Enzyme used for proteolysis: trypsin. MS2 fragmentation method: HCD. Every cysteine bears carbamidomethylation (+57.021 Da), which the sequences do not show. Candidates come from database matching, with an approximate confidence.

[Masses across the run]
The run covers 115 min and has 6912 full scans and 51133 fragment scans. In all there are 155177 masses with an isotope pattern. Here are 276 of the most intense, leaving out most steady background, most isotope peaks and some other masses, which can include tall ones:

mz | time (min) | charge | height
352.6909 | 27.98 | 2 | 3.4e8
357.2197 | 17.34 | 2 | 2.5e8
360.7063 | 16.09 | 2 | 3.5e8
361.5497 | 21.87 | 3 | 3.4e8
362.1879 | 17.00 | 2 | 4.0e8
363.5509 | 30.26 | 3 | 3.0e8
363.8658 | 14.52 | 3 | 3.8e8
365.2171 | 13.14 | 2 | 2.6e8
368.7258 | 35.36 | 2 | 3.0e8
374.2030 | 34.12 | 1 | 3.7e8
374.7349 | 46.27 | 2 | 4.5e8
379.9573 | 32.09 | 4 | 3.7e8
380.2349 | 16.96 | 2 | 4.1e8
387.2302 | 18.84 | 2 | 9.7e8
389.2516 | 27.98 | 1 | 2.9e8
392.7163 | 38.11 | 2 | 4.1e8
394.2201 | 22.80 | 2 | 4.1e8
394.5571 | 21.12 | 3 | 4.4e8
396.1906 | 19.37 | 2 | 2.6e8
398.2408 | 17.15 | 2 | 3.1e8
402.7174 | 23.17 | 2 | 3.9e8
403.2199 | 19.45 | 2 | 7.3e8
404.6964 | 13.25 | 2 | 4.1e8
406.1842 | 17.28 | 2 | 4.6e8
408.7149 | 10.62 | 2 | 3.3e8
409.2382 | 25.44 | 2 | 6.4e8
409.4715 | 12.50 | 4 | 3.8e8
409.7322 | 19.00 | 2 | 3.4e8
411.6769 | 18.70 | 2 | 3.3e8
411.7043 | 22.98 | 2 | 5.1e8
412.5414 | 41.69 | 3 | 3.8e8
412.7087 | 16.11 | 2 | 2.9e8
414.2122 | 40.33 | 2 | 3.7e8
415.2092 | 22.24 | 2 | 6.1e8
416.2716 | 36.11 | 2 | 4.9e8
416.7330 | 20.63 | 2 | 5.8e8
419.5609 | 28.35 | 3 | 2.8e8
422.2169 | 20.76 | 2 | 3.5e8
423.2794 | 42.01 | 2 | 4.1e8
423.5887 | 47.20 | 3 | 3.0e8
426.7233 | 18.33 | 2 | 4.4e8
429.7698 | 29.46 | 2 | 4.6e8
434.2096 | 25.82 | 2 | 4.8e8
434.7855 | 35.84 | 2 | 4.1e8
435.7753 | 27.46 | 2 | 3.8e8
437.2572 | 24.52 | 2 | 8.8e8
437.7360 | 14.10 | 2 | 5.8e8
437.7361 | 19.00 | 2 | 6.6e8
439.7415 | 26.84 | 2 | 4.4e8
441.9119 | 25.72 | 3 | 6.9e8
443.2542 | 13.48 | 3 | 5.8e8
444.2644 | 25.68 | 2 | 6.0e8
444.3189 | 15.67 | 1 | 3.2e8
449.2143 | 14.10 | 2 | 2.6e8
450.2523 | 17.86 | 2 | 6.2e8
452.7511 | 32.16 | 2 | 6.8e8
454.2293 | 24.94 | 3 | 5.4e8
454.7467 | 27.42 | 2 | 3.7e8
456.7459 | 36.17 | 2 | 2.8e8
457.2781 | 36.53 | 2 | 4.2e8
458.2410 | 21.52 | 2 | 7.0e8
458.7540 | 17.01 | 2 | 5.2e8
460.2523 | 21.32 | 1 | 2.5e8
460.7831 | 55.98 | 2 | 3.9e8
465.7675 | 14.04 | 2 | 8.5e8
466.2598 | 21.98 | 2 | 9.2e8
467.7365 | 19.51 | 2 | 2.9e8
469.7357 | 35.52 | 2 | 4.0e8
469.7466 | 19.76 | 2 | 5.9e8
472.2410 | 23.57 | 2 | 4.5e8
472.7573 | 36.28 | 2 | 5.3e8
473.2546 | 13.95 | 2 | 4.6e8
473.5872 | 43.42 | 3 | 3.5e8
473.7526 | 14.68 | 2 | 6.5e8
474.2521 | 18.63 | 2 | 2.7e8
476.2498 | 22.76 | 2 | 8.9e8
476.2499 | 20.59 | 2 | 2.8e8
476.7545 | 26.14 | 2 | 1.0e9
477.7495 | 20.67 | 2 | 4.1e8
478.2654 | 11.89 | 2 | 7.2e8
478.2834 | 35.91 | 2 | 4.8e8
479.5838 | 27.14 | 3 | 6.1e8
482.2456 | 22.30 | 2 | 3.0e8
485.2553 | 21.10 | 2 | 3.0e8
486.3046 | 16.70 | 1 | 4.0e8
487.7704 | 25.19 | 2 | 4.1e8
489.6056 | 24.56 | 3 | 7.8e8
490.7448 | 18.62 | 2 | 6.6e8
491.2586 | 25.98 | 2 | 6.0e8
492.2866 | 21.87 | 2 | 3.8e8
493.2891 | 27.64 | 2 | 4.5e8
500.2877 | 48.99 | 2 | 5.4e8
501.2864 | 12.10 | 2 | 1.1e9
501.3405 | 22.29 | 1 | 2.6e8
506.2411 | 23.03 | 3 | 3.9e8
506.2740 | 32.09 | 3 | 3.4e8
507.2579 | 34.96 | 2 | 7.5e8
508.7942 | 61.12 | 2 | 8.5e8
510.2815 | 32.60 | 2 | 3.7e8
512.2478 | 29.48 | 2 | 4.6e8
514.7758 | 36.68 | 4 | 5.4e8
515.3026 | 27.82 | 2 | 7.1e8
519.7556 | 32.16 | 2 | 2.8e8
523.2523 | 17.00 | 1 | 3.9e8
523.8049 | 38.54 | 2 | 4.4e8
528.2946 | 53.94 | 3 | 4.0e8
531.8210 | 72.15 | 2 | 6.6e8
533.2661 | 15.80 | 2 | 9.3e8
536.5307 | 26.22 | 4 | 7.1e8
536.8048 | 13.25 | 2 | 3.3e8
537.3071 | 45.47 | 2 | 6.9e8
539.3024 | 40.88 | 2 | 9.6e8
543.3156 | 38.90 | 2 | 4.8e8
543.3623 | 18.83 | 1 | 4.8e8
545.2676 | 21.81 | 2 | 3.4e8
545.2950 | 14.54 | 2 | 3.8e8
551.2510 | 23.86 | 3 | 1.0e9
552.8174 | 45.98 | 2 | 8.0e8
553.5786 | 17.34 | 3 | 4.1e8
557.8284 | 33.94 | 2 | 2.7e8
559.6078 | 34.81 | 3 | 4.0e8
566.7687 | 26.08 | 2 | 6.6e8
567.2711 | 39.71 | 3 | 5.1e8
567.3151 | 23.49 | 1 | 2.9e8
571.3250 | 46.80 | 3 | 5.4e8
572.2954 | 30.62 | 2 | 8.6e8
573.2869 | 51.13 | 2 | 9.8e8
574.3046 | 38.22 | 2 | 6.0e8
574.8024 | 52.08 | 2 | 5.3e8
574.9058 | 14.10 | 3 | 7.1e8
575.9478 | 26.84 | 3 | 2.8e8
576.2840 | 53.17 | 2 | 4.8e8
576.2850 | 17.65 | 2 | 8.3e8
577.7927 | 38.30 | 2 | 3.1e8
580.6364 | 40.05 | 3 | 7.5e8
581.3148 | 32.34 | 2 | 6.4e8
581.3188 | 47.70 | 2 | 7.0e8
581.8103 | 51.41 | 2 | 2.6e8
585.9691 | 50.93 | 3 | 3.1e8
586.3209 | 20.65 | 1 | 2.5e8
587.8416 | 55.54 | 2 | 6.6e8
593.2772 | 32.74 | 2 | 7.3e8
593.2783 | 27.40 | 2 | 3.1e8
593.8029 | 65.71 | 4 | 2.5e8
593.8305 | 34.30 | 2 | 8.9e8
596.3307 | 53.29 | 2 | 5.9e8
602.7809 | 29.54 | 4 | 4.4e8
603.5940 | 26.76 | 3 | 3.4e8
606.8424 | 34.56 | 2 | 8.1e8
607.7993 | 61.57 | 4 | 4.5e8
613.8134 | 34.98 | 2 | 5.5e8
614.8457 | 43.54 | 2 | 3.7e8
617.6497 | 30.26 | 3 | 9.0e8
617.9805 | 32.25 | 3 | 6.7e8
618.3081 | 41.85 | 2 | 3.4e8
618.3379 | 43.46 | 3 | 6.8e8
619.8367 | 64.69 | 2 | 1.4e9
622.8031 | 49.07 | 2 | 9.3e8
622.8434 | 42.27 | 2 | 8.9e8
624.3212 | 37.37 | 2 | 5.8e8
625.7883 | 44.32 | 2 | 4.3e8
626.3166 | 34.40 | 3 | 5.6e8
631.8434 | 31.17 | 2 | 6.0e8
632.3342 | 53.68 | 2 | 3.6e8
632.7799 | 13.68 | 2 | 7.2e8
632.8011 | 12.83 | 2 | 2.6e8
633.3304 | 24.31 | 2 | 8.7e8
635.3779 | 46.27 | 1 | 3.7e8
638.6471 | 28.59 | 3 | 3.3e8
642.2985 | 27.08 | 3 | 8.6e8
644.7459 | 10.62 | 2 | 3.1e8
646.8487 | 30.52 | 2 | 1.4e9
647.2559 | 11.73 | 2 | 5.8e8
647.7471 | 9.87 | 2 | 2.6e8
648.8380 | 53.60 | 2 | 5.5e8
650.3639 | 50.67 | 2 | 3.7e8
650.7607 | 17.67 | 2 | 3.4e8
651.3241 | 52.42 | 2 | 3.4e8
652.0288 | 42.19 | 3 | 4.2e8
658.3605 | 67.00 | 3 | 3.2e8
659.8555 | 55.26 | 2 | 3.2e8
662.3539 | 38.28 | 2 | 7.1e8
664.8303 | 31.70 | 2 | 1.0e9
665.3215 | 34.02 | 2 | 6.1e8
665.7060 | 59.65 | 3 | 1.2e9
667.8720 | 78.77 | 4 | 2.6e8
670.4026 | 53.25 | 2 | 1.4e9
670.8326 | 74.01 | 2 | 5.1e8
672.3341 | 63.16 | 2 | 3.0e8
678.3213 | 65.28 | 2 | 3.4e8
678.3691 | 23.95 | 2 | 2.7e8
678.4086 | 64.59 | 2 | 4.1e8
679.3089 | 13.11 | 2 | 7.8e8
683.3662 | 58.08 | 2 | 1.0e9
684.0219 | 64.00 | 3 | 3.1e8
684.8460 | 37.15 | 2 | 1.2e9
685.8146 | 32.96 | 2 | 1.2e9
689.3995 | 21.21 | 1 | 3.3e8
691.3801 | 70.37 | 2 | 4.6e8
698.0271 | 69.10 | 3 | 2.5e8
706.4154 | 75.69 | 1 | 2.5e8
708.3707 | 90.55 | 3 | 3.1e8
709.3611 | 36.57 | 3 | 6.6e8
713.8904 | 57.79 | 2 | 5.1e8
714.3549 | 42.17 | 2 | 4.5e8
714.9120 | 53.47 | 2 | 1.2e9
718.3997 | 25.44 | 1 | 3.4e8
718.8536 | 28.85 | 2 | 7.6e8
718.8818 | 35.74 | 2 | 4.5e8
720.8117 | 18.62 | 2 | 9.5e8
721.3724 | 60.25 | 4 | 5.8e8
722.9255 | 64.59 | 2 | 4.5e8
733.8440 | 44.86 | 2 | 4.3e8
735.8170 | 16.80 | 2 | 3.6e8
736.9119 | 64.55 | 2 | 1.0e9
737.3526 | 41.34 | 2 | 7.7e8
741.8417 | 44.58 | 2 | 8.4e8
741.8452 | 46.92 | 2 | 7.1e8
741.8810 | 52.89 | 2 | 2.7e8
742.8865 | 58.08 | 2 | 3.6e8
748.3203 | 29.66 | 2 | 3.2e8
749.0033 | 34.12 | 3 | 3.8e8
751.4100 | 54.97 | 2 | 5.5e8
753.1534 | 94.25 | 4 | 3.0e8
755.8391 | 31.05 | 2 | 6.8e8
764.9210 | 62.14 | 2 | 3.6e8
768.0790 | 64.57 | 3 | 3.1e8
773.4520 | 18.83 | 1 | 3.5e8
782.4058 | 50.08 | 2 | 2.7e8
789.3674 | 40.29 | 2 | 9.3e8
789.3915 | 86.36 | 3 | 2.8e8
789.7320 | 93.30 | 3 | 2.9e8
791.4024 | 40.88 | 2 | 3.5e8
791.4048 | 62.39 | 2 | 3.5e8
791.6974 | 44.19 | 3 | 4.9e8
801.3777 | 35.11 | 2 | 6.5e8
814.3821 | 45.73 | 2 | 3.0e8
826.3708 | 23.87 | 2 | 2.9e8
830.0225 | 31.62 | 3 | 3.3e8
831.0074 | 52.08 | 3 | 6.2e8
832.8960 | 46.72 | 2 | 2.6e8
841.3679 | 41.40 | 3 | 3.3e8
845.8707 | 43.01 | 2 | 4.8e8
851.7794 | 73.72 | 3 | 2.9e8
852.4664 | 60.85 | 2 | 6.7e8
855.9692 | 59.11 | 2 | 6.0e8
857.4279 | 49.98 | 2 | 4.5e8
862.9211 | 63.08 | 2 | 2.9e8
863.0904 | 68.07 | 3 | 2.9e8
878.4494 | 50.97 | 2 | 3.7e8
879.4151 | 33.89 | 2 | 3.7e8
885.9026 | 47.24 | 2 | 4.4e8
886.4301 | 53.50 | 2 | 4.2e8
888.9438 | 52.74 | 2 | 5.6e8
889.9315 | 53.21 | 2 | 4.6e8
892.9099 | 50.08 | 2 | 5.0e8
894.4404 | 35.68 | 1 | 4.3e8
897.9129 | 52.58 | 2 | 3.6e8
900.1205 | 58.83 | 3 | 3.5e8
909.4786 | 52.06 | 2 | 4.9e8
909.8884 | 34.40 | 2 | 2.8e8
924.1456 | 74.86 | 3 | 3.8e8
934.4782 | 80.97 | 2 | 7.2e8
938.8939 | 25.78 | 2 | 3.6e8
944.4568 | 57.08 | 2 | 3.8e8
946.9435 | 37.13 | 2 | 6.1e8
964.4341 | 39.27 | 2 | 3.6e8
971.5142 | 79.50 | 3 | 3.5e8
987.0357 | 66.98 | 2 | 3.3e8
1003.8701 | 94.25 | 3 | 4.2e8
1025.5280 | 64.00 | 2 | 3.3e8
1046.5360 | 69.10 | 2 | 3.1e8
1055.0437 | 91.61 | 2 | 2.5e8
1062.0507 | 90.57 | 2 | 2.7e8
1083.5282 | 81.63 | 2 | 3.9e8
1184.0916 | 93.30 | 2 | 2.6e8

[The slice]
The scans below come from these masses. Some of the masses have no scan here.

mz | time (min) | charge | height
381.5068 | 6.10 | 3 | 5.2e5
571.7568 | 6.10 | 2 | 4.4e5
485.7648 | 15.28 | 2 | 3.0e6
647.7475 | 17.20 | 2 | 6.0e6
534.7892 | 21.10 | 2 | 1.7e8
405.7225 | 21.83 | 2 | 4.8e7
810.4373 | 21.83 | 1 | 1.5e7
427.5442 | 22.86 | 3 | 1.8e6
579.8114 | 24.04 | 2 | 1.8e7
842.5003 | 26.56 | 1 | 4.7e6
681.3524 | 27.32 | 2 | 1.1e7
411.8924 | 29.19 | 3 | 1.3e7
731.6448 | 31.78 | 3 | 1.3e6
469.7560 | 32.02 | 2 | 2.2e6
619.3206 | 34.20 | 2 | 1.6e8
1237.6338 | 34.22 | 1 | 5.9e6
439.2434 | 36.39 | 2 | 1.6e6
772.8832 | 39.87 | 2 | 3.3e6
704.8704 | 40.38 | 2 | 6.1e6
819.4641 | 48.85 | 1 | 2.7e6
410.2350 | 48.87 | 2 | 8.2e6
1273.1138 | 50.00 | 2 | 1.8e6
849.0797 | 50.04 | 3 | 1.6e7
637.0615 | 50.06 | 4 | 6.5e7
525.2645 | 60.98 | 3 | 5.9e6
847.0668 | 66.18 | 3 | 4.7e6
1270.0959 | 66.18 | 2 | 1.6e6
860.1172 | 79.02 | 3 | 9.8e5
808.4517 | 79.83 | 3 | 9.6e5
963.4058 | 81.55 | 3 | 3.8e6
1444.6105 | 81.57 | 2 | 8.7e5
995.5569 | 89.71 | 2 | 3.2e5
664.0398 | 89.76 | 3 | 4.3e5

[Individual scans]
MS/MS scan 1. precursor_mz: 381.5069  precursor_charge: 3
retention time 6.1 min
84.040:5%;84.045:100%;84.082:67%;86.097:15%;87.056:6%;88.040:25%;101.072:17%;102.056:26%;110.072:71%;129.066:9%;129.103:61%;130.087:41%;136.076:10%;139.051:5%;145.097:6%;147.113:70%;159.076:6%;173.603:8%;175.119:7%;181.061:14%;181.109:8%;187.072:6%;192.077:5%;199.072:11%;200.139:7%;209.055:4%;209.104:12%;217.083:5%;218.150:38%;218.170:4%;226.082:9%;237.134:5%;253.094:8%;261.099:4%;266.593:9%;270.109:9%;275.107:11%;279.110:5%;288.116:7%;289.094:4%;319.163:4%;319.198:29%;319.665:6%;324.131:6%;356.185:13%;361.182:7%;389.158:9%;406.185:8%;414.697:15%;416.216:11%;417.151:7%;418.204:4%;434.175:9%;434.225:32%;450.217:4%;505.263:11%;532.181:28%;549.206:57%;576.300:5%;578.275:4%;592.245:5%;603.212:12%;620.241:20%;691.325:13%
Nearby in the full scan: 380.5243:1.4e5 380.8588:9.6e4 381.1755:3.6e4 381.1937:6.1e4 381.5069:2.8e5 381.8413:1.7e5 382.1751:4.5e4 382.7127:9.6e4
Match: ENAHDAADTAK [0.99]
Ions assigned: Imm-E-H2O at 84.045, Imm-H at 110.072, y1 at 147.113, Imm-K-NH3 at 84.082, y1-H2O at 129.103, b5-H2O at 549.206, y1-NH3 at 130.087, y2 at 218.150, y4 at 434.225, y3 at 319.198, a1 at 102.056, Imm-D at 88.040, b6-H2O at 620.241, y8++ at 414.697, y7 at 691.325, y4-NH3++ at 209.104, y5 at 505.263, b5-H2O++ at 275.107, y4-H2O at 416.216, internal-DT-H2O at 199.072, b4-H2O at 434.175, b2-H2O at 226.082, internal-HD at 253.094, y8-NH3++ at 406.185, y2-H2O at 200.139, internal-AHD at 324.131, Imm-N at 87.056, internal-DA-CO at 159.076, internal-DA at 187.072, internal-DT at 217.083, y6 at 576.300, y9++ at 450.217

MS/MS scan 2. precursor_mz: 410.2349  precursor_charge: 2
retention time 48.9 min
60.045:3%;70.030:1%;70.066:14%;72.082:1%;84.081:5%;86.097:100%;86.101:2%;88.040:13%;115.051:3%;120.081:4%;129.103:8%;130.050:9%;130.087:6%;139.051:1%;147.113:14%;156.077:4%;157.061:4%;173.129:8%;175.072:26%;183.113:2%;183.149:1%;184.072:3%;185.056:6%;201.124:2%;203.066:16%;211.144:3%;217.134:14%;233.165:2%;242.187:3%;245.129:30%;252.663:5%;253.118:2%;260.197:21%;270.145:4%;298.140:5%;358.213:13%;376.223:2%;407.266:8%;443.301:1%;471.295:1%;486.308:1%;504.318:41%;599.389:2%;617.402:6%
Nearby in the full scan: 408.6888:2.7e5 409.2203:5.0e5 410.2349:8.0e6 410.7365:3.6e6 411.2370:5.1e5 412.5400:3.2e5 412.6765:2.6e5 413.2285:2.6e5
Match: DSLPFLK [0.99]
Ions assigned: Imm-L/I at 86.097, y4 at 504.318, internal-PF at 245.129, a2 at 175.072, y2 at 260.197, b2 at 203.066, y1 at 147.113, internal-PF-CO at 217.134, Imm-P at 70.066, a1 at 88.040, internal-LPF at 358.213, y1-H2O at 129.103, y3 at 407.266, internal-SL-CO at 173.129, y5 at 617.402, y1-NH3 at 130.087, b2-H2O at 185.056, y4++ at 252.663, Imm-K-NH3 at 84.081, b3-H2O at 298.140, Imm-F at 120.081, Imm-S at 60.045, y2-H2O at 242.187, internal-LP at 211.144, internal-SL at 201.124, internal-SL-H2O at 183.113, internal-LP-CO at 183.149, internal-LPFL at 471.295, y4-H2O at 486.308

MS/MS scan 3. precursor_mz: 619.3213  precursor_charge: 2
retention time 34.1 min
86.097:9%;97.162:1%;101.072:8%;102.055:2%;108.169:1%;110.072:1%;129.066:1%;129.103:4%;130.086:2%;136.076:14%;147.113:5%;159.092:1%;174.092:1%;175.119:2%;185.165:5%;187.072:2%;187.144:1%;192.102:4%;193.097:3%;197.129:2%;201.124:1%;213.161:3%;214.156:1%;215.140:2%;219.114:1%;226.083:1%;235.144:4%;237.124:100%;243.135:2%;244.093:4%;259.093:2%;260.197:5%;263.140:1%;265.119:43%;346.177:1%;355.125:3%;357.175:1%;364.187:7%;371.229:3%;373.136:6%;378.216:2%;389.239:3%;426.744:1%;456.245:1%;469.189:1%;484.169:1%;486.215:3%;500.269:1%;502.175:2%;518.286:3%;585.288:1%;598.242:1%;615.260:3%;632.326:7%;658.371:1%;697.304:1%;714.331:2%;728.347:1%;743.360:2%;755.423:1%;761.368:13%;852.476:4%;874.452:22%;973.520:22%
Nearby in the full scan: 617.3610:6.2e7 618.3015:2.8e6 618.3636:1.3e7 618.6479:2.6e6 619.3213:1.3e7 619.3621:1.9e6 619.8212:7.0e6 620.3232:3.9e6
Match: TYVLENEELK [0.99]
Ions assigned: a2 at 237.124, b2 at 265.119, y7 at 874.452, y8 at 973.520, Imm-Y at 136.076, y6 at 761.368, Imm-L/I at 86.097, y5 at 632.326, b3 at 364.187, internal-ENE at 373.136, y1 at 147.113, y2 at 260.197, internal-VL-CO at 185.165, internal-EN at 244.093, y1-H2O at 129.103, internal-YV-CO at 235.144, internal-ENE-H2O at 355.125, y3 at 389.239, internal-VL at 213.161, y3-H2O at 371.229, y4 at 518.286, y6-H2O at 743.360, internal-LE-CO at 215.140, Imm-E at 102.055, internal-LE at 243.135, y1-NH3 at 130.086, internal-ENEE at 502.175, internal-EE at 259.093, internal-EN-H2O at 226.083, internal-LEN at 357.175, internal-VLEN at 456.245, b3-H2O at 346.177, y4-H2O at 500.269, internal-YV at 263.140

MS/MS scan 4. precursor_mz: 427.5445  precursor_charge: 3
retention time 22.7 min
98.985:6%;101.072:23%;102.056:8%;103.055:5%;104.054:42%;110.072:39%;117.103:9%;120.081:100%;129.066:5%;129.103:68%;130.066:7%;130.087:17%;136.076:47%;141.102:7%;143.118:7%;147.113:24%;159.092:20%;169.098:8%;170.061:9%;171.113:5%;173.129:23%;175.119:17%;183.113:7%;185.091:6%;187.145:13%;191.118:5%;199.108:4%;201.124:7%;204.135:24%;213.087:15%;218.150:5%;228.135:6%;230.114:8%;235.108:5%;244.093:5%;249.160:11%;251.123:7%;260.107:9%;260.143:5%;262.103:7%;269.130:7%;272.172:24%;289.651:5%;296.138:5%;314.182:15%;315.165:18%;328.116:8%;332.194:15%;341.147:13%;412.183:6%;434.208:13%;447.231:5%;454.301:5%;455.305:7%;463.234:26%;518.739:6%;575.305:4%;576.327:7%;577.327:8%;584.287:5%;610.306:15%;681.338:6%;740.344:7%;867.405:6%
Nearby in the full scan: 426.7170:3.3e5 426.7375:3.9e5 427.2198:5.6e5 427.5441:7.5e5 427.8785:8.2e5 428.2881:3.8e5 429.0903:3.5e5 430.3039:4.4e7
Match: MKPDQAFMQGK [0.90]
Ions assigned: Imm-F at 120.081, y1-H2O at 129.103, Imm-M at 104.054, y4 at 463.234, y1 at 147.113, y2 at 204.135, Imm-Q at 101.072, y3-NH3 at 315.165, y1-NH3 at 130.087, y3 at 332.194, y5 at 610.306, y3-H2O at 314.182, internal-PDQ at 341.147, y6 at 681.338, internal-PDQA at 412.183, b2 at 260.143

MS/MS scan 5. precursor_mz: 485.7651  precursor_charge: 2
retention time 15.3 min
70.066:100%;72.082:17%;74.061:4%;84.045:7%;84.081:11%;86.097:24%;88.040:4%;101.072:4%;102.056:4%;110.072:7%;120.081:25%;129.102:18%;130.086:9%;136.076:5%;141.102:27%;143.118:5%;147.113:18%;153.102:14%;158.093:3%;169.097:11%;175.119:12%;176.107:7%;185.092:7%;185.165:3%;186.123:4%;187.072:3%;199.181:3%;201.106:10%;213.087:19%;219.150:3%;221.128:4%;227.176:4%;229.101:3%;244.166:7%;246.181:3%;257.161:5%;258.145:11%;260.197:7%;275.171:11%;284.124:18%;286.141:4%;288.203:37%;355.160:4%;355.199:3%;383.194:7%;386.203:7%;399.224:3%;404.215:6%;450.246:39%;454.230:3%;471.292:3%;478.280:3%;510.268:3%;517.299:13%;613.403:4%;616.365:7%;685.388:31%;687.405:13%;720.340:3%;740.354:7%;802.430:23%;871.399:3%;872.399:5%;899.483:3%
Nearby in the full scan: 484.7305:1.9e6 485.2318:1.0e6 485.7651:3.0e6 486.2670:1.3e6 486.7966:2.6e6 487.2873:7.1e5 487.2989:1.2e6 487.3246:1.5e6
Match: APDAVIEQK [0.99]
Ions assigned: Imm-P at 70.066, y8++ at 450.246, a2 at 141.102, Imm-L/I at 86.097, y7 at 802.430, internal-PD at 213.087, b3 at 284.124, y1-H2O at 129.102, y1 at 147.113, Imm-V at 72.082, y4 at 517.299, y6 at 687.405, y2-NH3 at 258.145, Imm-K-NH3 at 84.081, y2 at 275.171, b2 at 169.097, y1-NH3 at 130.086, y5 at 616.365, Imm-E-H2O at 84.045, y3-H2O at 386.203, internal-PDAV at 383.194, internal-PD-CO at 185.092, y3 at 404.215, y2-H2O at 257.161, internal-DAV at 286.141, b4 at 355.160, Imm-Q at 101.072, Imm-D at 88.040, Imm-E at 102.056, b5 at 454.230, internal-DAVI at 399.224, internal-DA at 187.072, y8 at 899.483

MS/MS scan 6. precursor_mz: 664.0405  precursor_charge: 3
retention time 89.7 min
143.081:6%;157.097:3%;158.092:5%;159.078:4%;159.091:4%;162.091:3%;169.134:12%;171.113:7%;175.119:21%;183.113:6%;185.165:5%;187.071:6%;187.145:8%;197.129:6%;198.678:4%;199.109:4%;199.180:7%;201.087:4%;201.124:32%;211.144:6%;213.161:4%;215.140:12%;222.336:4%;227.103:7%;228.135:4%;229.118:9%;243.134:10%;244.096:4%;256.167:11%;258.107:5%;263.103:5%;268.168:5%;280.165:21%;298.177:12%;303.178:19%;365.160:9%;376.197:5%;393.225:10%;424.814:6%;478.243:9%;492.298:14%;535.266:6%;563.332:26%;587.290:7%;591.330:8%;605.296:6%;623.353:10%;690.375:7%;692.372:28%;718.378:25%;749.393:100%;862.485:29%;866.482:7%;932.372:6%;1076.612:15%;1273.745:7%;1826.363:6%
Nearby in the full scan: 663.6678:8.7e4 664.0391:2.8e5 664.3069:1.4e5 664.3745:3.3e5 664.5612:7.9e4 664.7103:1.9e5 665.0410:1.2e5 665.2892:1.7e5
Match: AALEYGLPVTLIGEAVFAR [0.99]
Ions assigned: y7 at 749.393, internal-VT at 201.124, y8 at 862.485, y6 at 692.372, y5 at 563.332, b7 at 718.378, y1 at 175.119, internal-PVT-H2O at 280.165, y10 at 1076.612, y4 at 492.298, internal-PV-CO at 169.134, internal-TL at 215.140, internal-PVT at 298.177, b3 at 256.167, internal-LE at 243.134, y3 at 393.225, internal-TL-CO at 187.145, internal-GL at 171.113, b6-H2O at 587.290, internal-PV at 197.129, internal-LP at 211.144, b2 at 143.081, b6 at 605.296, internal-VT-H2O at 183.113, internal-GE at 187.071, y1-NH3 at 158.092, internal-GEA at 258.107, y3-NH3 at 376.197, internal-GLP at 268.168, internal-GE-CO at 159.078, internal-EA at 201.087

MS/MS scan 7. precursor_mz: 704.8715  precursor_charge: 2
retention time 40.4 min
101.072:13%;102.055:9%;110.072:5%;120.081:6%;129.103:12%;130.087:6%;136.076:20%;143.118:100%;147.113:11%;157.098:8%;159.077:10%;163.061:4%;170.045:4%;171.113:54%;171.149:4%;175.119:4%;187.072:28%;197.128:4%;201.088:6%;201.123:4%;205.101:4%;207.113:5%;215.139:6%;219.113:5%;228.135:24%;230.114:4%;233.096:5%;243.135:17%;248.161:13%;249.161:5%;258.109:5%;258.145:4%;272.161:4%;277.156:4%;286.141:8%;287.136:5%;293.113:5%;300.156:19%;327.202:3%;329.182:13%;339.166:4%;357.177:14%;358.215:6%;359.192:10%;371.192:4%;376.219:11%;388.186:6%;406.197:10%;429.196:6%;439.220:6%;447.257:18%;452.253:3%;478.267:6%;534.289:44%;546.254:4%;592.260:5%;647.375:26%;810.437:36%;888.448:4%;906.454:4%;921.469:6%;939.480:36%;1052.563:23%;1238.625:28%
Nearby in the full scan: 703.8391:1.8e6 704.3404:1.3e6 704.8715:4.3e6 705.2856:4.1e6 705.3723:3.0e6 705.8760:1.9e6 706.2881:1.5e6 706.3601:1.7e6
Match: AVGELEYISAQTK [0.99]
Ions assigned: a2 at 143.118, b2 at 171.113, y5 at 534.289, y8 at 939.480, y7 at 810.437, y11 at 1238.625, internal-GE at 187.072, y6 at 647.375, b3 at 228.135, y9 at 1052.563, Imm-Y at 136.076, internal-GEL at 300.156, y4 at 447.257, internal-EL at 243.135, b4 at 357.177, y2 at 248.161, a4 at 329.182, Imm-Q at 101.072, y1-H2O at 129.103, y3 at 376.219, y1 at 147.113, internal-LEY at 406.197, y3-NH3 at 359.192, internal-SA at 159.077, Imm-E at 102.055, internal-VGE at 286.141, internal-VG at 157.098, internal-GELE at 429.196, internal-EL-CO at 215.139, y8-H2O at 921.469, internal-SAQT at 388.186, y1-NH3 at 130.087, internal-SAQ at 287.136, internal-EY at 293.113, internal-YI-CO at 249.161, internal-YI at 277.156, internal-IS at 201.123, internal-QT at 230.114, b4-H2O at 339.166, internal-ISA at 272.161, b5-H2O at 452.253

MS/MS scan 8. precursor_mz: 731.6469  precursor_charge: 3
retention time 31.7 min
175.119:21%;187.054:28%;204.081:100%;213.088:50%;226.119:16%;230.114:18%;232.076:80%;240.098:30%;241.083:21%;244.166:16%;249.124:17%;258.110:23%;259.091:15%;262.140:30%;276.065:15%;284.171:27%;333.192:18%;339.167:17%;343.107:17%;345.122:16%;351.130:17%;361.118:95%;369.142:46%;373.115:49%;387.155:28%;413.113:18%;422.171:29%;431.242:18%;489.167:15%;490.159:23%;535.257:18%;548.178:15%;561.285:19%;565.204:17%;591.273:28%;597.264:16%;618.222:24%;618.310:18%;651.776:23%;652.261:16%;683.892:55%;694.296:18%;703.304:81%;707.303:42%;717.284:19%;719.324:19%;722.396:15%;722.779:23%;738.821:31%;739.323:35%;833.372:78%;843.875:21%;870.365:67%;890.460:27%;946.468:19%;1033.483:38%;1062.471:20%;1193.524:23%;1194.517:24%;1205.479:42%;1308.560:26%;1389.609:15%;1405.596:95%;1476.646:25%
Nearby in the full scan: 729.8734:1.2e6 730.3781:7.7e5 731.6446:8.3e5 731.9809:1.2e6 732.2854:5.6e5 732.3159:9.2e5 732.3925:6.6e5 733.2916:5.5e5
Match: CAEEQVAPDCSINQCFHK [0.99]
Ions assigned: a2 at 204.081, y11 at 1405.596, b3 at 361.118, y11++ at 703.304, b2 at 232.076, y6 at 833.372, internal-PD at 213.088, internal-PDC at 373.115, internal-EEQ-H2O at 369.142, y8 at 1033.483, y12++ iso1 at 739.323, y12++ at 738.821, internal-EQ-H2O at 240.098, internal-EEQ at 387.155, y4 at 591.273, y2 at 284.171, y10 at 1308.560, y12 at 1476.646, b5 at 618.222, b4 at 490.159, y9 at 1193.524, internal-EQ at 258.110, internal-EE-H2O at 241.083, y14-NH3++ at 843.875, y7 at 946.468, b6 at 717.284, y5 at 719.324, y3 at 431.242, y11-H2O++ at 694.296, internal-EQ-CO at 230.114, b3-H2O at 343.107, y9++ at 597.264, internal-DC at 276.065, internal-EE at 259.091

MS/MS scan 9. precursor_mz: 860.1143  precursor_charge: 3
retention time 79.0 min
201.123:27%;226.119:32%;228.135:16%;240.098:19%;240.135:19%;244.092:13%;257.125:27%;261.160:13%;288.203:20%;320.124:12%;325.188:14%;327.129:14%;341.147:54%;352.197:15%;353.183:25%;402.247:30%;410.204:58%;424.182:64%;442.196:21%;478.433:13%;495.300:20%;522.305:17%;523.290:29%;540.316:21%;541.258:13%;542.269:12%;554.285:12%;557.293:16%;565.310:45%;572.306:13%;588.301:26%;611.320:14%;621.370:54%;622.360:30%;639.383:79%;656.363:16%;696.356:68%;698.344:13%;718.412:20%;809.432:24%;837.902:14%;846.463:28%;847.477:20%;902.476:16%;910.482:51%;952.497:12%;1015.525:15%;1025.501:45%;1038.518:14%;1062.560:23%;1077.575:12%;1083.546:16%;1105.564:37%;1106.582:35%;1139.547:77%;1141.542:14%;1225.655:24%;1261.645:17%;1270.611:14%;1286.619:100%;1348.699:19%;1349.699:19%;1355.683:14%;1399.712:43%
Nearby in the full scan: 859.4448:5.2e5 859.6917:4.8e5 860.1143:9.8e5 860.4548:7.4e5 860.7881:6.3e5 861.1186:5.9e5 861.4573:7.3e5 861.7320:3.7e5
Match: QQIGIVPQDTVLFNDTIMYNIR [0.99]
Ions assigned: y10 at 1286.619, b6 at 639.383, y9 at 1139.547, y5 at 696.356, b4-NH3 at 410.204, b6-H2O at 621.370, internal-PQD at 341.147, y7 at 910.482, y4 at 565.310, y8 at 1025.501, y11 at 1399.712, internal-PQ at 226.119, y3 at 402.247, b6-NH3 at 622.360, b5-NH3 at 523.290, internal-TV at 201.123, b2 at 257.125, b3-NH3 at 353.183, y6 at 809.432, y21++ at 1225.655, b10-H2O at 1062.560, internal-PQDT at 442.196, b5 at 540.316, y2 at 288.203, b8-NH3 at 847.477, b2-NH3 at 240.098, b5-H2O at 522.305, internal-NI at 228.135, b3-H2O at 352.197, internal-VPQ at 325.188, internal-LF at 261.160, internal-QD at 244.092

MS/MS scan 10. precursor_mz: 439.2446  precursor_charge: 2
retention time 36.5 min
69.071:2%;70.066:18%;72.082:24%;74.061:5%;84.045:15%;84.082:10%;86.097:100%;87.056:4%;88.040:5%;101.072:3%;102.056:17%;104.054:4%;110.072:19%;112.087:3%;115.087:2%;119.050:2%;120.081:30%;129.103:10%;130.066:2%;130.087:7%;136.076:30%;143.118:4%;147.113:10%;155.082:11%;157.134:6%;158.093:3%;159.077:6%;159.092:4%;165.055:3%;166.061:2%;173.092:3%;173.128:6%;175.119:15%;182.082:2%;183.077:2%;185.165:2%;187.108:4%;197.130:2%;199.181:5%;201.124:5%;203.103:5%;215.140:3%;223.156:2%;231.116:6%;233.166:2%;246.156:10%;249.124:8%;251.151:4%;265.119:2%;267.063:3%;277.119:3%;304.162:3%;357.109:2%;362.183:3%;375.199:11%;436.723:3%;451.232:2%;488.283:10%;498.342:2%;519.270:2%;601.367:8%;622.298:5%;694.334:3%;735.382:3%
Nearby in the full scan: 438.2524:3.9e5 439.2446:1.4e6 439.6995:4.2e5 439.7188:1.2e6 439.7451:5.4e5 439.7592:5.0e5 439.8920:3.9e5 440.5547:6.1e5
Match: EFLIEAR [0.95]
Ions assigned: Imm-L/I at 86.097, Imm-F at 120.081, a1 at 102.056, Imm-E-H2O at 84.045, y1 at 175.119, y3 at 375.199, y4 at 488.283, y2 at 246.156, a2 at 249.124, y5 at 601.367, y1-NH3 at 158.093, b2 at 277.119, Imm-R-NH3 at 112.087

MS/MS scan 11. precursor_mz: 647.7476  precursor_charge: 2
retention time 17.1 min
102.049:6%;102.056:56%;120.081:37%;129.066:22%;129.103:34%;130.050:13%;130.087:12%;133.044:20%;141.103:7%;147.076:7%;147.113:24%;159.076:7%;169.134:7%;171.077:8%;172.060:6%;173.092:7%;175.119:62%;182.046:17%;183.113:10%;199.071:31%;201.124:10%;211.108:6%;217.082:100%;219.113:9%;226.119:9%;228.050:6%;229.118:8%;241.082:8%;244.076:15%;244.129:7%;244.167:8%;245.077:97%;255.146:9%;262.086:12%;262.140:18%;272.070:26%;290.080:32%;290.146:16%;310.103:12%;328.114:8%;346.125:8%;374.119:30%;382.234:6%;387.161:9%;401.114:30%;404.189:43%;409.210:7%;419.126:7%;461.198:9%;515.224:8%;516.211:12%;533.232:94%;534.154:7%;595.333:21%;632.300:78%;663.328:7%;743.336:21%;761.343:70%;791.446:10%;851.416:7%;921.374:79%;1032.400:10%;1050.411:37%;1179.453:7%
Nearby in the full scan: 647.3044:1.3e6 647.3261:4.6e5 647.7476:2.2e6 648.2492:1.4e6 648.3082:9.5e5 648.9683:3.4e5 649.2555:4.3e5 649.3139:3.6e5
Match: DEEEEEEEEK [0.60]
Ions assigned: a2 at 217.082, b2 at 245.077, y7 at 921.374, Imm-E at 102.056, y8 at 1050.411, y1-H2O at 129.103, b3 at 374.119, y1 at 147.113, y1-NH3 at 130.087, y8-H2O at 1032.400, a3 at 346.125, y9 at 1179.453

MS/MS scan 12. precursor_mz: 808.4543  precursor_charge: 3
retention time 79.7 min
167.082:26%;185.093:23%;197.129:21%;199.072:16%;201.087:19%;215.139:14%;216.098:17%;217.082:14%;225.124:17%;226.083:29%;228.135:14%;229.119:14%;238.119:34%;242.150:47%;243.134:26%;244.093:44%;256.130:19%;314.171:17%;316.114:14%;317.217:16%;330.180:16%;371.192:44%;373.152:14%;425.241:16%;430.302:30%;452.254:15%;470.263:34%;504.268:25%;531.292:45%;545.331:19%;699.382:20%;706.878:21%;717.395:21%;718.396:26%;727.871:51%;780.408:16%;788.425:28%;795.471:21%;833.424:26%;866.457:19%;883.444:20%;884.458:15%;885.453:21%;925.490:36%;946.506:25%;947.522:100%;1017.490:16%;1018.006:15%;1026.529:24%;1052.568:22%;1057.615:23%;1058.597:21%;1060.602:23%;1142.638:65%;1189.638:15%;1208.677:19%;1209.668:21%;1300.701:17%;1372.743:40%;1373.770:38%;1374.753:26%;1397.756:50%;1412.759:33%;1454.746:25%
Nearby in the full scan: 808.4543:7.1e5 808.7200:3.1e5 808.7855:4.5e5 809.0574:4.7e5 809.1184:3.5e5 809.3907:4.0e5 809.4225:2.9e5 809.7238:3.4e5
Match: IEQVIGSSVIPSAPVLDTIEDLK [0.90]
Ions assigned: y10 at 1142.638, y13 at 1397.756, b3 at 371.192, internal-PSA-H2O at 238.119, b4 at 470.263, y6 at 718.396, b2 at 243.134, y7 at 833.424, y4 at 504.268, y8 at 946.506, y13++ at 699.382, internal-PSA at 256.130, b2-H2O at 225.124, y12 at 1300.701, internal-PVLD at 425.241, b4-H2O at 452.254, a2 at 215.139
Likely also present: EDALEIPELSNFLK (2+, m/z 809.43): b3 at 316.114, y8 at 947.522, y9 at 1060.602, y12 at 1373.770

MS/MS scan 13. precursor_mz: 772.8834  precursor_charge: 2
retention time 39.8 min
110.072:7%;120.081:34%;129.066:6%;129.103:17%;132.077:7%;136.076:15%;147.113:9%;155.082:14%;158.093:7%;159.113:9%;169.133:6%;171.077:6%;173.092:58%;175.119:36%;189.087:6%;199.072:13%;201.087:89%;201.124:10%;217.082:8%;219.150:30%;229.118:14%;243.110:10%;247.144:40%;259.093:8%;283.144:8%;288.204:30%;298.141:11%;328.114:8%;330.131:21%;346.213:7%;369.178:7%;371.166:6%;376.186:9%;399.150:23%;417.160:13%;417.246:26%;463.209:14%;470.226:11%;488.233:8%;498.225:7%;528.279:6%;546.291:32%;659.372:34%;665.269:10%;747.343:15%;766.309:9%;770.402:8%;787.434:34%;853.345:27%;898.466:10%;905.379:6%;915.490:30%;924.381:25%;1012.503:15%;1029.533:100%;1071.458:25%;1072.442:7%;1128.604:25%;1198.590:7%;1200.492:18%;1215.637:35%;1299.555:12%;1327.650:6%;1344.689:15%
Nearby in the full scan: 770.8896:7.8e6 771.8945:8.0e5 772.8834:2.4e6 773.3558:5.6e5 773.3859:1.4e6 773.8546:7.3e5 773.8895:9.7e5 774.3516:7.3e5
Match: AEESVNQQLEELR [0.99]
Ions assigned: y8 at 1029.533, b2 at 201.087, a2 at 173.092, y1 at 175.119, y10 at 1215.637, y6 at 787.434, y5 at 659.372, y4 at 546.291, y7 at 915.490, y2 at 288.204, y3 at 417.246, y9 at 1128.604, b4-H2O at 399.150, b3 at 330.131, y8-NH3 at 1012.503, y11 at 1344.689, b4 at 417.160, internal-ES-H2O at 199.072, internal-NQ at 243.110, y7-NH3 at 898.466, internal-EE at 259.093, internal-ES at 217.082, y6-NH3 at 770.402, b5-H2O at 498.225, y1-NH3 at 158.093, internal-ES-CO at 189.087, y11-NH3 at 1327.650, internal-NQQ at 371.166, y4-H2O at 528.279

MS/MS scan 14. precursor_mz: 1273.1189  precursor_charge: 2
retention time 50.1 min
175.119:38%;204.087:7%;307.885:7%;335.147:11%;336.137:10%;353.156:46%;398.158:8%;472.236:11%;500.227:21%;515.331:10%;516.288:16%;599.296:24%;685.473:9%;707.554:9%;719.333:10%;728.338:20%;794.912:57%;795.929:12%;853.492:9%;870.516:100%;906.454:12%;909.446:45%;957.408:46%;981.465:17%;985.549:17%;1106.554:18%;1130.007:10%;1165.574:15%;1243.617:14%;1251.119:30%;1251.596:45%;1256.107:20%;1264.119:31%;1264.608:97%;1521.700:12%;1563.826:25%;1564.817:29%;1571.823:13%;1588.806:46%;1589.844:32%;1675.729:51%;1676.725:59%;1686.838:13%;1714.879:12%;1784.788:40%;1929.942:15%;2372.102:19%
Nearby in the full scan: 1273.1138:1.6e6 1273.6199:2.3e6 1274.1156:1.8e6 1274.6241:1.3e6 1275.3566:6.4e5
Match: TNHFVEGGDFGNREDQINNLLR [0.90]
Ions assigned: y7 at 870.516, precursor-NH3++ at 1264.608, b15 iso1 at 1676.725, y13++ at 794.912, b15 at 1675.729, b9 at 957.408, y13 at 1588.806, b3 at 353.156, y16++ at 909.446, y1 at 175.119, precursor-H2O++ at 1264.119, b5 at 599.296, b4 at 500.227, b6 at 728.338, y8 at 985.549, y20++ at 1165.574, y17-NH3 at 1929.942, y13-NH3 at 1571.823, y14-NH3 at 1686.838, b3-H2O at 335.147, y4 at 515.331, y7-NH3 at 853.492

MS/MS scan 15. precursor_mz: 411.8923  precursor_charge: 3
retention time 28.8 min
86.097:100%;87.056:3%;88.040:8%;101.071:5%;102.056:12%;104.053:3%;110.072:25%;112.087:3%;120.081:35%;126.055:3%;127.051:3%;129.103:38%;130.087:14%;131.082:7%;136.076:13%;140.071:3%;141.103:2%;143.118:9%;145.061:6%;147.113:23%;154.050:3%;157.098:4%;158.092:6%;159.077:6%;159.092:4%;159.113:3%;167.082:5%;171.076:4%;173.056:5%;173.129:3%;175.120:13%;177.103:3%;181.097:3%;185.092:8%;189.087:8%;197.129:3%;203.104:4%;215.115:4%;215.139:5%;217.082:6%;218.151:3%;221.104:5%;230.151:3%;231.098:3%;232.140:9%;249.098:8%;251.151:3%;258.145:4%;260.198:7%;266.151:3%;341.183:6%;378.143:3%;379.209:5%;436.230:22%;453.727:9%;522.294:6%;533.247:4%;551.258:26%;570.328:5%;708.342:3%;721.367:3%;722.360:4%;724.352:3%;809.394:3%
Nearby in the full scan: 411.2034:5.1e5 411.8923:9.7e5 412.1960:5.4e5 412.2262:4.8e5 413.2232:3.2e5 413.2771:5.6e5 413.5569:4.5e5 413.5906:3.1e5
Match: no reliable match

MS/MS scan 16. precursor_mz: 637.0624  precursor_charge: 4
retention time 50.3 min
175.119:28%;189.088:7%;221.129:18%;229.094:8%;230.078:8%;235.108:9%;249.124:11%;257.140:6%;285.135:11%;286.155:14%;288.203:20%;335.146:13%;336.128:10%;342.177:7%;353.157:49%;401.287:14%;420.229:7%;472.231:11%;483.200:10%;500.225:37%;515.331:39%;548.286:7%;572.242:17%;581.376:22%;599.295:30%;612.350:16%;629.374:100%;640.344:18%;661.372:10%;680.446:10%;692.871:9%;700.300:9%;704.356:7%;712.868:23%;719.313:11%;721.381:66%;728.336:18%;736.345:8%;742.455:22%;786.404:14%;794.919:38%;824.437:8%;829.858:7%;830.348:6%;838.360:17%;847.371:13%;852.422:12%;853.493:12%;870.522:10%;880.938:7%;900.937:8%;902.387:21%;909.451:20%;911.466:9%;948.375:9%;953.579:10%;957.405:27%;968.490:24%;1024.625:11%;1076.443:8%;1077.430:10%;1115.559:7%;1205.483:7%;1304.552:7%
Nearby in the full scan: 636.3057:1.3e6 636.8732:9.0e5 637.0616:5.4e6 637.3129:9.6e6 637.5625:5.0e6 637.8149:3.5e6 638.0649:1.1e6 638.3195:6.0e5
Same neutral mass as scan 14, in a different charge state and at about the same time. Shared peaks include scan 14's b5, b6, b9, y1, y4, y7, y13++ and y16++.
Match: TNHFVEGGDFGNREDQINNLLR [0.99]
Ions assigned: y5 at 629.374, y12++ at 721.381, b3 at 353.157, y4 at 515.331, y13++ at 794.919, b4 at 500.225, b5 at 599.295, y1 at 175.119, b9 at 957.405, y12-NH3++ at 712.868, y6 at 742.455, b16++ at 902.387, y16++ at 909.451, y2 at 288.203, b6 at 728.336, b15++ at 838.360, b11-H2O++ at 572.242, y5-NH3 at 612.350, y3 at 401.287, y13-NH3++ at 786.404, b3-H2O at 335.146, y14++ at 852.422, y7-NH3 at 853.493, a4 at 472.231, internal-HF at 285.135, b3-NH3 at 336.128, y7 at 870.522, b4-NH3 at 483.200, y11++ at 692.871, y16-NH3++ at 900.937, internal-NN at 229.094, internal-GGD at 230.078, internal-INN at 342.177, y15++ at 880.938, internal-HF-CO at 257.140

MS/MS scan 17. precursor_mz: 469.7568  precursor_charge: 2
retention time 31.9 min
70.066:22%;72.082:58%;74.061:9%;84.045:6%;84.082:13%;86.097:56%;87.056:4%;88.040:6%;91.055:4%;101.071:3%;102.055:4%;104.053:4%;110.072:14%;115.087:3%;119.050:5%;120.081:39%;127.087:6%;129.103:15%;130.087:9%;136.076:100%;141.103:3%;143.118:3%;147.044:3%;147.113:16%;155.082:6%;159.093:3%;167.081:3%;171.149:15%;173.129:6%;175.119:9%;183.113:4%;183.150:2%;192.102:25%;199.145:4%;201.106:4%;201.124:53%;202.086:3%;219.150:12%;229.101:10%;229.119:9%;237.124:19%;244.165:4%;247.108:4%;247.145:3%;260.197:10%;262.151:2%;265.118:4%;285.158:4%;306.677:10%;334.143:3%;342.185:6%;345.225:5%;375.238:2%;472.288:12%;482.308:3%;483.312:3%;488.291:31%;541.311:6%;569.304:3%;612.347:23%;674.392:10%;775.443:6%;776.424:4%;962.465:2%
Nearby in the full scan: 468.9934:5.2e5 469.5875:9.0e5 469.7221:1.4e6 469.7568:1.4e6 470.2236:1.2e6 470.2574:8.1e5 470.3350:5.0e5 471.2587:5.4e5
Match: YTSVPMLK [0.99]
Ions assigned: Imm-Y at 136.076, Imm-V at 72.082, Imm-L/I at 86.097, y4 at 488.291, Imm-P at 70.066, a2 at 237.124, y1 at 147.113, y1-H2O at 129.103, Imm-K-NH3 at 84.082, y6 at 674.392, internal-PM at 229.101, y2 at 260.197, y1-NH3 at 130.087, Imm-T at 74.061, internal-PML at 342.185, y7 at 775.443, b2-H2O at 247.108, internal-PM-CO at 201.106, Imm-M at 104.053, b2 at 265.118, b3-H2O at 334.143

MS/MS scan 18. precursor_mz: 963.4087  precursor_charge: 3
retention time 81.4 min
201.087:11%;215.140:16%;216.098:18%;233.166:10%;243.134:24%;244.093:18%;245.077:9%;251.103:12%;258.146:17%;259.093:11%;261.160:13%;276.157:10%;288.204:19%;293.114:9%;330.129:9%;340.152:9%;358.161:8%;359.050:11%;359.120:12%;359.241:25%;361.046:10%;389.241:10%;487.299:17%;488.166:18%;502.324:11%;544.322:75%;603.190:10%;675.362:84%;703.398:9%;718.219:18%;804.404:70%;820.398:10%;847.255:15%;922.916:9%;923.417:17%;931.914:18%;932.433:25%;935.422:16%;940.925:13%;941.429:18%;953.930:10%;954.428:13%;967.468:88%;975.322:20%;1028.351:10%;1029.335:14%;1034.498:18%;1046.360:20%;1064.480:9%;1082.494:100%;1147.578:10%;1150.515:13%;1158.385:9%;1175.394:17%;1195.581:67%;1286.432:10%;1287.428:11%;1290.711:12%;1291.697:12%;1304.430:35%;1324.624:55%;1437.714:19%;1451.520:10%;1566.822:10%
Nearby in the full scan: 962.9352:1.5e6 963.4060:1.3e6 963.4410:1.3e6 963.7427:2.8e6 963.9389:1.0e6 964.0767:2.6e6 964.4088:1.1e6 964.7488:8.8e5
Match: NEDEDDEQAEEFLELDYEMGQAIR [0.99]
Ions assigned: y9 at 1082.494, y8 at 967.468, y6 at 675.362, y5 at 544.322, y7 at 804.404, y10 at 1195.581, y11 at 1324.624, b11 at 1304.430, y3 at 359.241, internal-LE at 243.134, b9 at 1046.360, b8 at 975.322, y12 at 1437.714, y2 at 288.204, b2 at 244.093, b4 at 488.166, a2 at 216.098, b6 at 718.219, y4 at 487.299, b10 at 1175.394, internal-LE-CO at 215.140, b7 at 847.255, b9-NH3 at 1029.335, internal-FL at 261.160, b3 at 359.120, internal-EE at 259.093, internal-AE at 201.087, b11-NH3 at 1287.428, b5 at 603.190, b12 at 1451.520, b9-H2O at 1028.351, b11-H2O at 1286.432, internal-FL-CO at 233.166, internal-AEE at 330.129, internal-ELD-H2O at 340.152, internal-ED at 245.077, b10-NH3 at 1158.385, y9-H2O at 1064.480, internal-YE at 293.114, internal-ELD at 358.161

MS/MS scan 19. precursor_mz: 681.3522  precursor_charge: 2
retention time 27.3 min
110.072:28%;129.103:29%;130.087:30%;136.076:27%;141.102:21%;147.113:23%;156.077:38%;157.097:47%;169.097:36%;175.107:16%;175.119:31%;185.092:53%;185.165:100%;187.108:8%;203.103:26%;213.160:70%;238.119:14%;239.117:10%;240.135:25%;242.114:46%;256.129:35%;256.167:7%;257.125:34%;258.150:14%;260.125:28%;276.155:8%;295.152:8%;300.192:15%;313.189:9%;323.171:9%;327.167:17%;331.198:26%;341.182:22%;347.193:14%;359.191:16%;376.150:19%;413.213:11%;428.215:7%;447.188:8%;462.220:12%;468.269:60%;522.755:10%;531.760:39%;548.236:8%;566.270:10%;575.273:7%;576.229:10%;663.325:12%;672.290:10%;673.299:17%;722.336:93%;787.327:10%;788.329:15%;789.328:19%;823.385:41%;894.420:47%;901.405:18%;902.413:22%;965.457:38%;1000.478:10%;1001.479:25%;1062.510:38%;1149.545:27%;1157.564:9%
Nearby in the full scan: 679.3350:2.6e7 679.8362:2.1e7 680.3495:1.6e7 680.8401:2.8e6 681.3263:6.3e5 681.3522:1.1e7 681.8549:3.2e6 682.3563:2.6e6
Match: LVSPAATPYDAEK [0.99]
Ions assigned: a2 at 185.165, y6 at 722.336, b2 at 213.160, internal-SP at 185.092, internal-SP-CO at 157.097, y8 at 894.420, y7 at 823.385, y10++ at 531.760, y9 at 965.457, y10 at 1062.510, internal-PA at 169.097, internal-SPA at 256.129, y1-NH3 at 130.087, y1-H2O at 129.103, y11 at 1149.545, Imm-Y at 136.076, internal-PAA at 240.135, y1 at 147.113, internal-PAAT at 341.182, internal-PA-CO at 141.102, internal-PYD at 376.150, internal-SPAA at 327.167, b3 at 300.192, y3 at 347.193, internal-SPA-H2O at 238.119, y4 at 462.220, y11-H2O++ at 566.270, y10-H2O++ at 522.755, internal-PYDAE at 576.229, internal-VS at 187.108, internal-PYDA at 447.188, y2 at 276.155, y11++ at 575.273

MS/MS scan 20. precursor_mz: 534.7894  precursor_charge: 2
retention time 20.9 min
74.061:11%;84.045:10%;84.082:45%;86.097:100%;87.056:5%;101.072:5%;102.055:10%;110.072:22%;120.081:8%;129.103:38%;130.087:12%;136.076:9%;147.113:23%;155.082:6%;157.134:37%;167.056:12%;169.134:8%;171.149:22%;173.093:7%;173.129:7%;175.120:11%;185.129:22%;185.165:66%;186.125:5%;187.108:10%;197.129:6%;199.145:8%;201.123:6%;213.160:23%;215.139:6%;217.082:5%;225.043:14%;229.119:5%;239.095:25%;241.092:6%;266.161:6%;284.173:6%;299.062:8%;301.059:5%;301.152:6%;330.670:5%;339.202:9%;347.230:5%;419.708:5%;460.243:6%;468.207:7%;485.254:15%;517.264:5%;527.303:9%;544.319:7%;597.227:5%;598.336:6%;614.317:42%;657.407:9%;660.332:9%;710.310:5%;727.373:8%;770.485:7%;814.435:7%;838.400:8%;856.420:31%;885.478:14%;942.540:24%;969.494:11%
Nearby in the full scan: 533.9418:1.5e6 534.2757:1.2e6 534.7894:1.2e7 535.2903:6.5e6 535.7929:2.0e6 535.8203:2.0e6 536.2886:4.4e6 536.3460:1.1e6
Match: VLEENHSIK [0.99]
Ions assigned: Imm-L/I at 86.097, a2 at 185.165, Imm-K-NH3 at 84.082, y1-H2O at 129.103, y7 at 856.420, y1 at 147.113, b2 at 213.160, Imm-H at 110.072, y8++ at 485.254, y1-NH3 at 130.087, y8 at 969.494, Imm-E at 102.055, Imm-E-H2O at 84.045, y7-H2O at 838.400, y6 at 727.373, y5 at 598.336, y3 at 347.230, Imm-N at 87.056, y7-H2O++ at 419.708

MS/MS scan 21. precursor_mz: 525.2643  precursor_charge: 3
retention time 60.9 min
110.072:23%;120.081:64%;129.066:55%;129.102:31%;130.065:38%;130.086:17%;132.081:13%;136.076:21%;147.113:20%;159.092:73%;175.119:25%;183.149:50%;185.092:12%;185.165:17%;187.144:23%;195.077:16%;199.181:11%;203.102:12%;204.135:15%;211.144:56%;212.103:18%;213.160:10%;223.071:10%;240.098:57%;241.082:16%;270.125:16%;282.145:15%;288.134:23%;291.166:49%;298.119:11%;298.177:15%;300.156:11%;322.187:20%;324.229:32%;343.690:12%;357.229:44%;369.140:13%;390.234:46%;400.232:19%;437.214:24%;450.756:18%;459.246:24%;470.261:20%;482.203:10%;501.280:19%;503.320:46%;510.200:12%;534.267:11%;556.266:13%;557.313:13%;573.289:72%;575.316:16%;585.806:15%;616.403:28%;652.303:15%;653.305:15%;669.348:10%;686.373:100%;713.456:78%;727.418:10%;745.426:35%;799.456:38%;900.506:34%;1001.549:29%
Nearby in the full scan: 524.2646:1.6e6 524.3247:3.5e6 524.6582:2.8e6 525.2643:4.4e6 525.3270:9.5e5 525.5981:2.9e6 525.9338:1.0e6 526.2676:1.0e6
Match: EQEWTTIINHFR [0.99]
Ions assigned: y5 at 686.373, Imm-W at 159.092, y4 at 573.289, Imm-F at 120.081, b2-H2O at 240.098, y6 at 799.456, y7 at 900.506, y8 at 1001.549, y1 at 175.119, y3 at 459.246, Imm-H at 110.072, internal-WT at 288.134, y2 at 322.187, y6++ at 400.232, y8++ at 501.280, y7++ at 450.756, internal-WT-H2O at 270.125, b2-NH3 at 241.082, y9-NH3++ at 585.806, b3-H2O at 369.140, y4-NH3 at 556.266, y5++ at 343.690, internal-TT at 203.102, internal-TT-H2O at 185.092, y5-NH3 at 669.348
Likely also present: KFPTTLGLPLIVSGK (3+, m/z 524.33): y1 at 147.113, y2 at 204.135, y3 at 291.166, y4 at 390.234, y5 at 503.320, b5 at 575.316, y6 at 616.403, y7 at 713.456, b7 at 745.426

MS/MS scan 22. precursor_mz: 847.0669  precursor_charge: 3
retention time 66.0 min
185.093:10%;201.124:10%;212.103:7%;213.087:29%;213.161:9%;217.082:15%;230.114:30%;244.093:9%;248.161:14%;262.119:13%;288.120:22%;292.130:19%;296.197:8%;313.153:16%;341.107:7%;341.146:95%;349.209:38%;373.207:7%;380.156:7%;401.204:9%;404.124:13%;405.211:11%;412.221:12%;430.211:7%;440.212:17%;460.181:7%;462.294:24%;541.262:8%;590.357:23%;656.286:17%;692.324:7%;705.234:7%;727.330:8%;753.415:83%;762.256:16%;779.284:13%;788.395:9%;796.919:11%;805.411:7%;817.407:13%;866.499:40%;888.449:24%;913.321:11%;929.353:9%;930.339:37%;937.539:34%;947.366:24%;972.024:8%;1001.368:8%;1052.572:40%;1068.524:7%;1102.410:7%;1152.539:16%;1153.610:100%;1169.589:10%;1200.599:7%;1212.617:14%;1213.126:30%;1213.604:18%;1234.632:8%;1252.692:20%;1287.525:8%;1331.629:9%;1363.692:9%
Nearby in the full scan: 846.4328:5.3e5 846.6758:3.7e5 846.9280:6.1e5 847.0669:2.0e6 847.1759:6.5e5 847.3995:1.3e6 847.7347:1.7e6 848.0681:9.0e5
Match: FNCENGGPAPDQVTDAIYQITTK [0.99]
Ions assigned: y10 at 1153.610, internal-PDQ at 341.146, y6 at 753.415, y9 at 1052.572, y7 at 866.499, y3 at 349.209, b9-NH3 at 930.339, y8 at 937.539, internal-PD at 213.087, b9 at 947.366, y4 at 462.294, y5 at 590.357, internal-TDA at 288.120, y11 at 1252.692, internal-YQ at 292.130, internal-PDQV at 440.212, internal-PDQVTD at 656.286, b7-NH3 at 762.256, internal-TD at 217.082, y2 at 248.161, internal-NCE at 404.124, b7 at 779.284, b2 at 262.119, y14++ at 796.919, internal-VT at 201.124, internal-PD-CO at 185.093, internal-TDAI at 401.204, internal-EN at 244.093, b9-H2O at 929.353, y14-NH3++ at 788.395, y12-NH3 at 1363.692, internal-PDQVT at 541.262, b12 at 1287.525, internal-GGP at 212.103, b6-NH3 at 705.234

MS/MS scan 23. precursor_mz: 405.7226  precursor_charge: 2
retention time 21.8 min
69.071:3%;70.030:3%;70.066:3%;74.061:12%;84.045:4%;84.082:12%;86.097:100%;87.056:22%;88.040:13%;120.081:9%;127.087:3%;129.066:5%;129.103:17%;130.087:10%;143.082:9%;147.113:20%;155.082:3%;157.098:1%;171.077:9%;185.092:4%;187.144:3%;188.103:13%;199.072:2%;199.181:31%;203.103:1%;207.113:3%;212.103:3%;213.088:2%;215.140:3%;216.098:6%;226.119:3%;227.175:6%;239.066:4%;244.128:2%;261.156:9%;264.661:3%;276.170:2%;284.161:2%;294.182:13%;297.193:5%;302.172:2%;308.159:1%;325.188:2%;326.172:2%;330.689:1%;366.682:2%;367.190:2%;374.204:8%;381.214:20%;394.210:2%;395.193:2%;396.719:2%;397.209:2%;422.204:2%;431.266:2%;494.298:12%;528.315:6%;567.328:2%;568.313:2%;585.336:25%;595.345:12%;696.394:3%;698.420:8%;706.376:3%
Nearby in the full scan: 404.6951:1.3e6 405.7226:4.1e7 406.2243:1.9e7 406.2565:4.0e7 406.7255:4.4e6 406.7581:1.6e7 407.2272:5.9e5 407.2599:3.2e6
Match: NTTLSFK [0.99]
Ions assigned: Imm-L/I at 86.097, a1 at 87.056, y1 at 147.113, y3 at 381.214, y1-H2O at 129.103, a2 at 188.103, y2 at 294.182, y4 at 494.298, Imm-T at 74.061, Imm-K-NH3 at 84.082, y5 at 595.345, y1-NH3 at 130.087, Imm-F at 120.081, b2 at 216.098, internal-TT-H2O at 185.092, internal-TL-CO at 187.144, y6 at 696.394, internal-TL at 215.140, internal-TLS-H2O at 284.161, precursor-NH3++ at 397.209, internal-TLS at 302.172, y2-H2O at 276.170, b2-NH3 at 199.072, precursor-H2O++ at 396.719, internal-TT at 203.103

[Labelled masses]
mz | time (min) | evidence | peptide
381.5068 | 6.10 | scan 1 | ENAHDAADTAK
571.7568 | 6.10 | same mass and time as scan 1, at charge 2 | ENAHDAADTAK
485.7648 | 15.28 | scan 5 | APDAVIEQK
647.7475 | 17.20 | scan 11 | DEEEEEEEEK (uncertain)
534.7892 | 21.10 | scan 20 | VLEENHSIK
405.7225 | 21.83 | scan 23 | NTTLSFK
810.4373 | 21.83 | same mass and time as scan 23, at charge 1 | NTTLSFK
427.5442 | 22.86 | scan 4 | MKPDQAFMQGK
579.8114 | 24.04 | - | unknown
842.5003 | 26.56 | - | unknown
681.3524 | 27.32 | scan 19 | LVSPAATPYDAEK
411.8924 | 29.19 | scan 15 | unknown
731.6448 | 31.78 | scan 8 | CAEEQVAPDCSINQCFHK
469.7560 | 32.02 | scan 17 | YTSVPMLK
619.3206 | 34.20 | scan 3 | TYVLENEELK
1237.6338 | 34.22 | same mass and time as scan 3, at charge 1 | TYVLENEELK
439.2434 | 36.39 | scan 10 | EFLIEAR
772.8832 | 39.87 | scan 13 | AEESVNQQLEELR
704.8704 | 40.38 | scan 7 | AVGELEYISAQTK
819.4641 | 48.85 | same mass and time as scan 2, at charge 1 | DSLPFLK
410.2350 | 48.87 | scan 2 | DSLPFLK
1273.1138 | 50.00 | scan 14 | TNHFVEGGDFGNREDQINNLLR
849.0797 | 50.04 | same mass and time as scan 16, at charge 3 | TNHFVEGGDFGNREDQINNLLR
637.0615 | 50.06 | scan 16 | TNHFVEGGDFGNREDQINNLLR
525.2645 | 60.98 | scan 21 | EQEWTTIINHFR
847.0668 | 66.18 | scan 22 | FNCENGGPAPDQVTDAIYQITTK
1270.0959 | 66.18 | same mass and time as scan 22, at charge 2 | FNCENGGPAPDQVTDAIYQITTK
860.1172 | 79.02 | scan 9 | QQIGIVPQDTVLFNDTIMYNIR
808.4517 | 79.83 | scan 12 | IEQVIGSSVIPSAPVLDTIEDLK
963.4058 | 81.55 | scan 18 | NEDEDDEQAEEFLELDYEMGQAIR
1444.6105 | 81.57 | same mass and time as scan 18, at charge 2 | NEDEDDEQAEEFLELDYEMGQAIR
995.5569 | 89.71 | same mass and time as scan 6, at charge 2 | AALEYGLPVTLIGEAVFAR
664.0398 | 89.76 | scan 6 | AALEYGLPVTLIGEAVFAR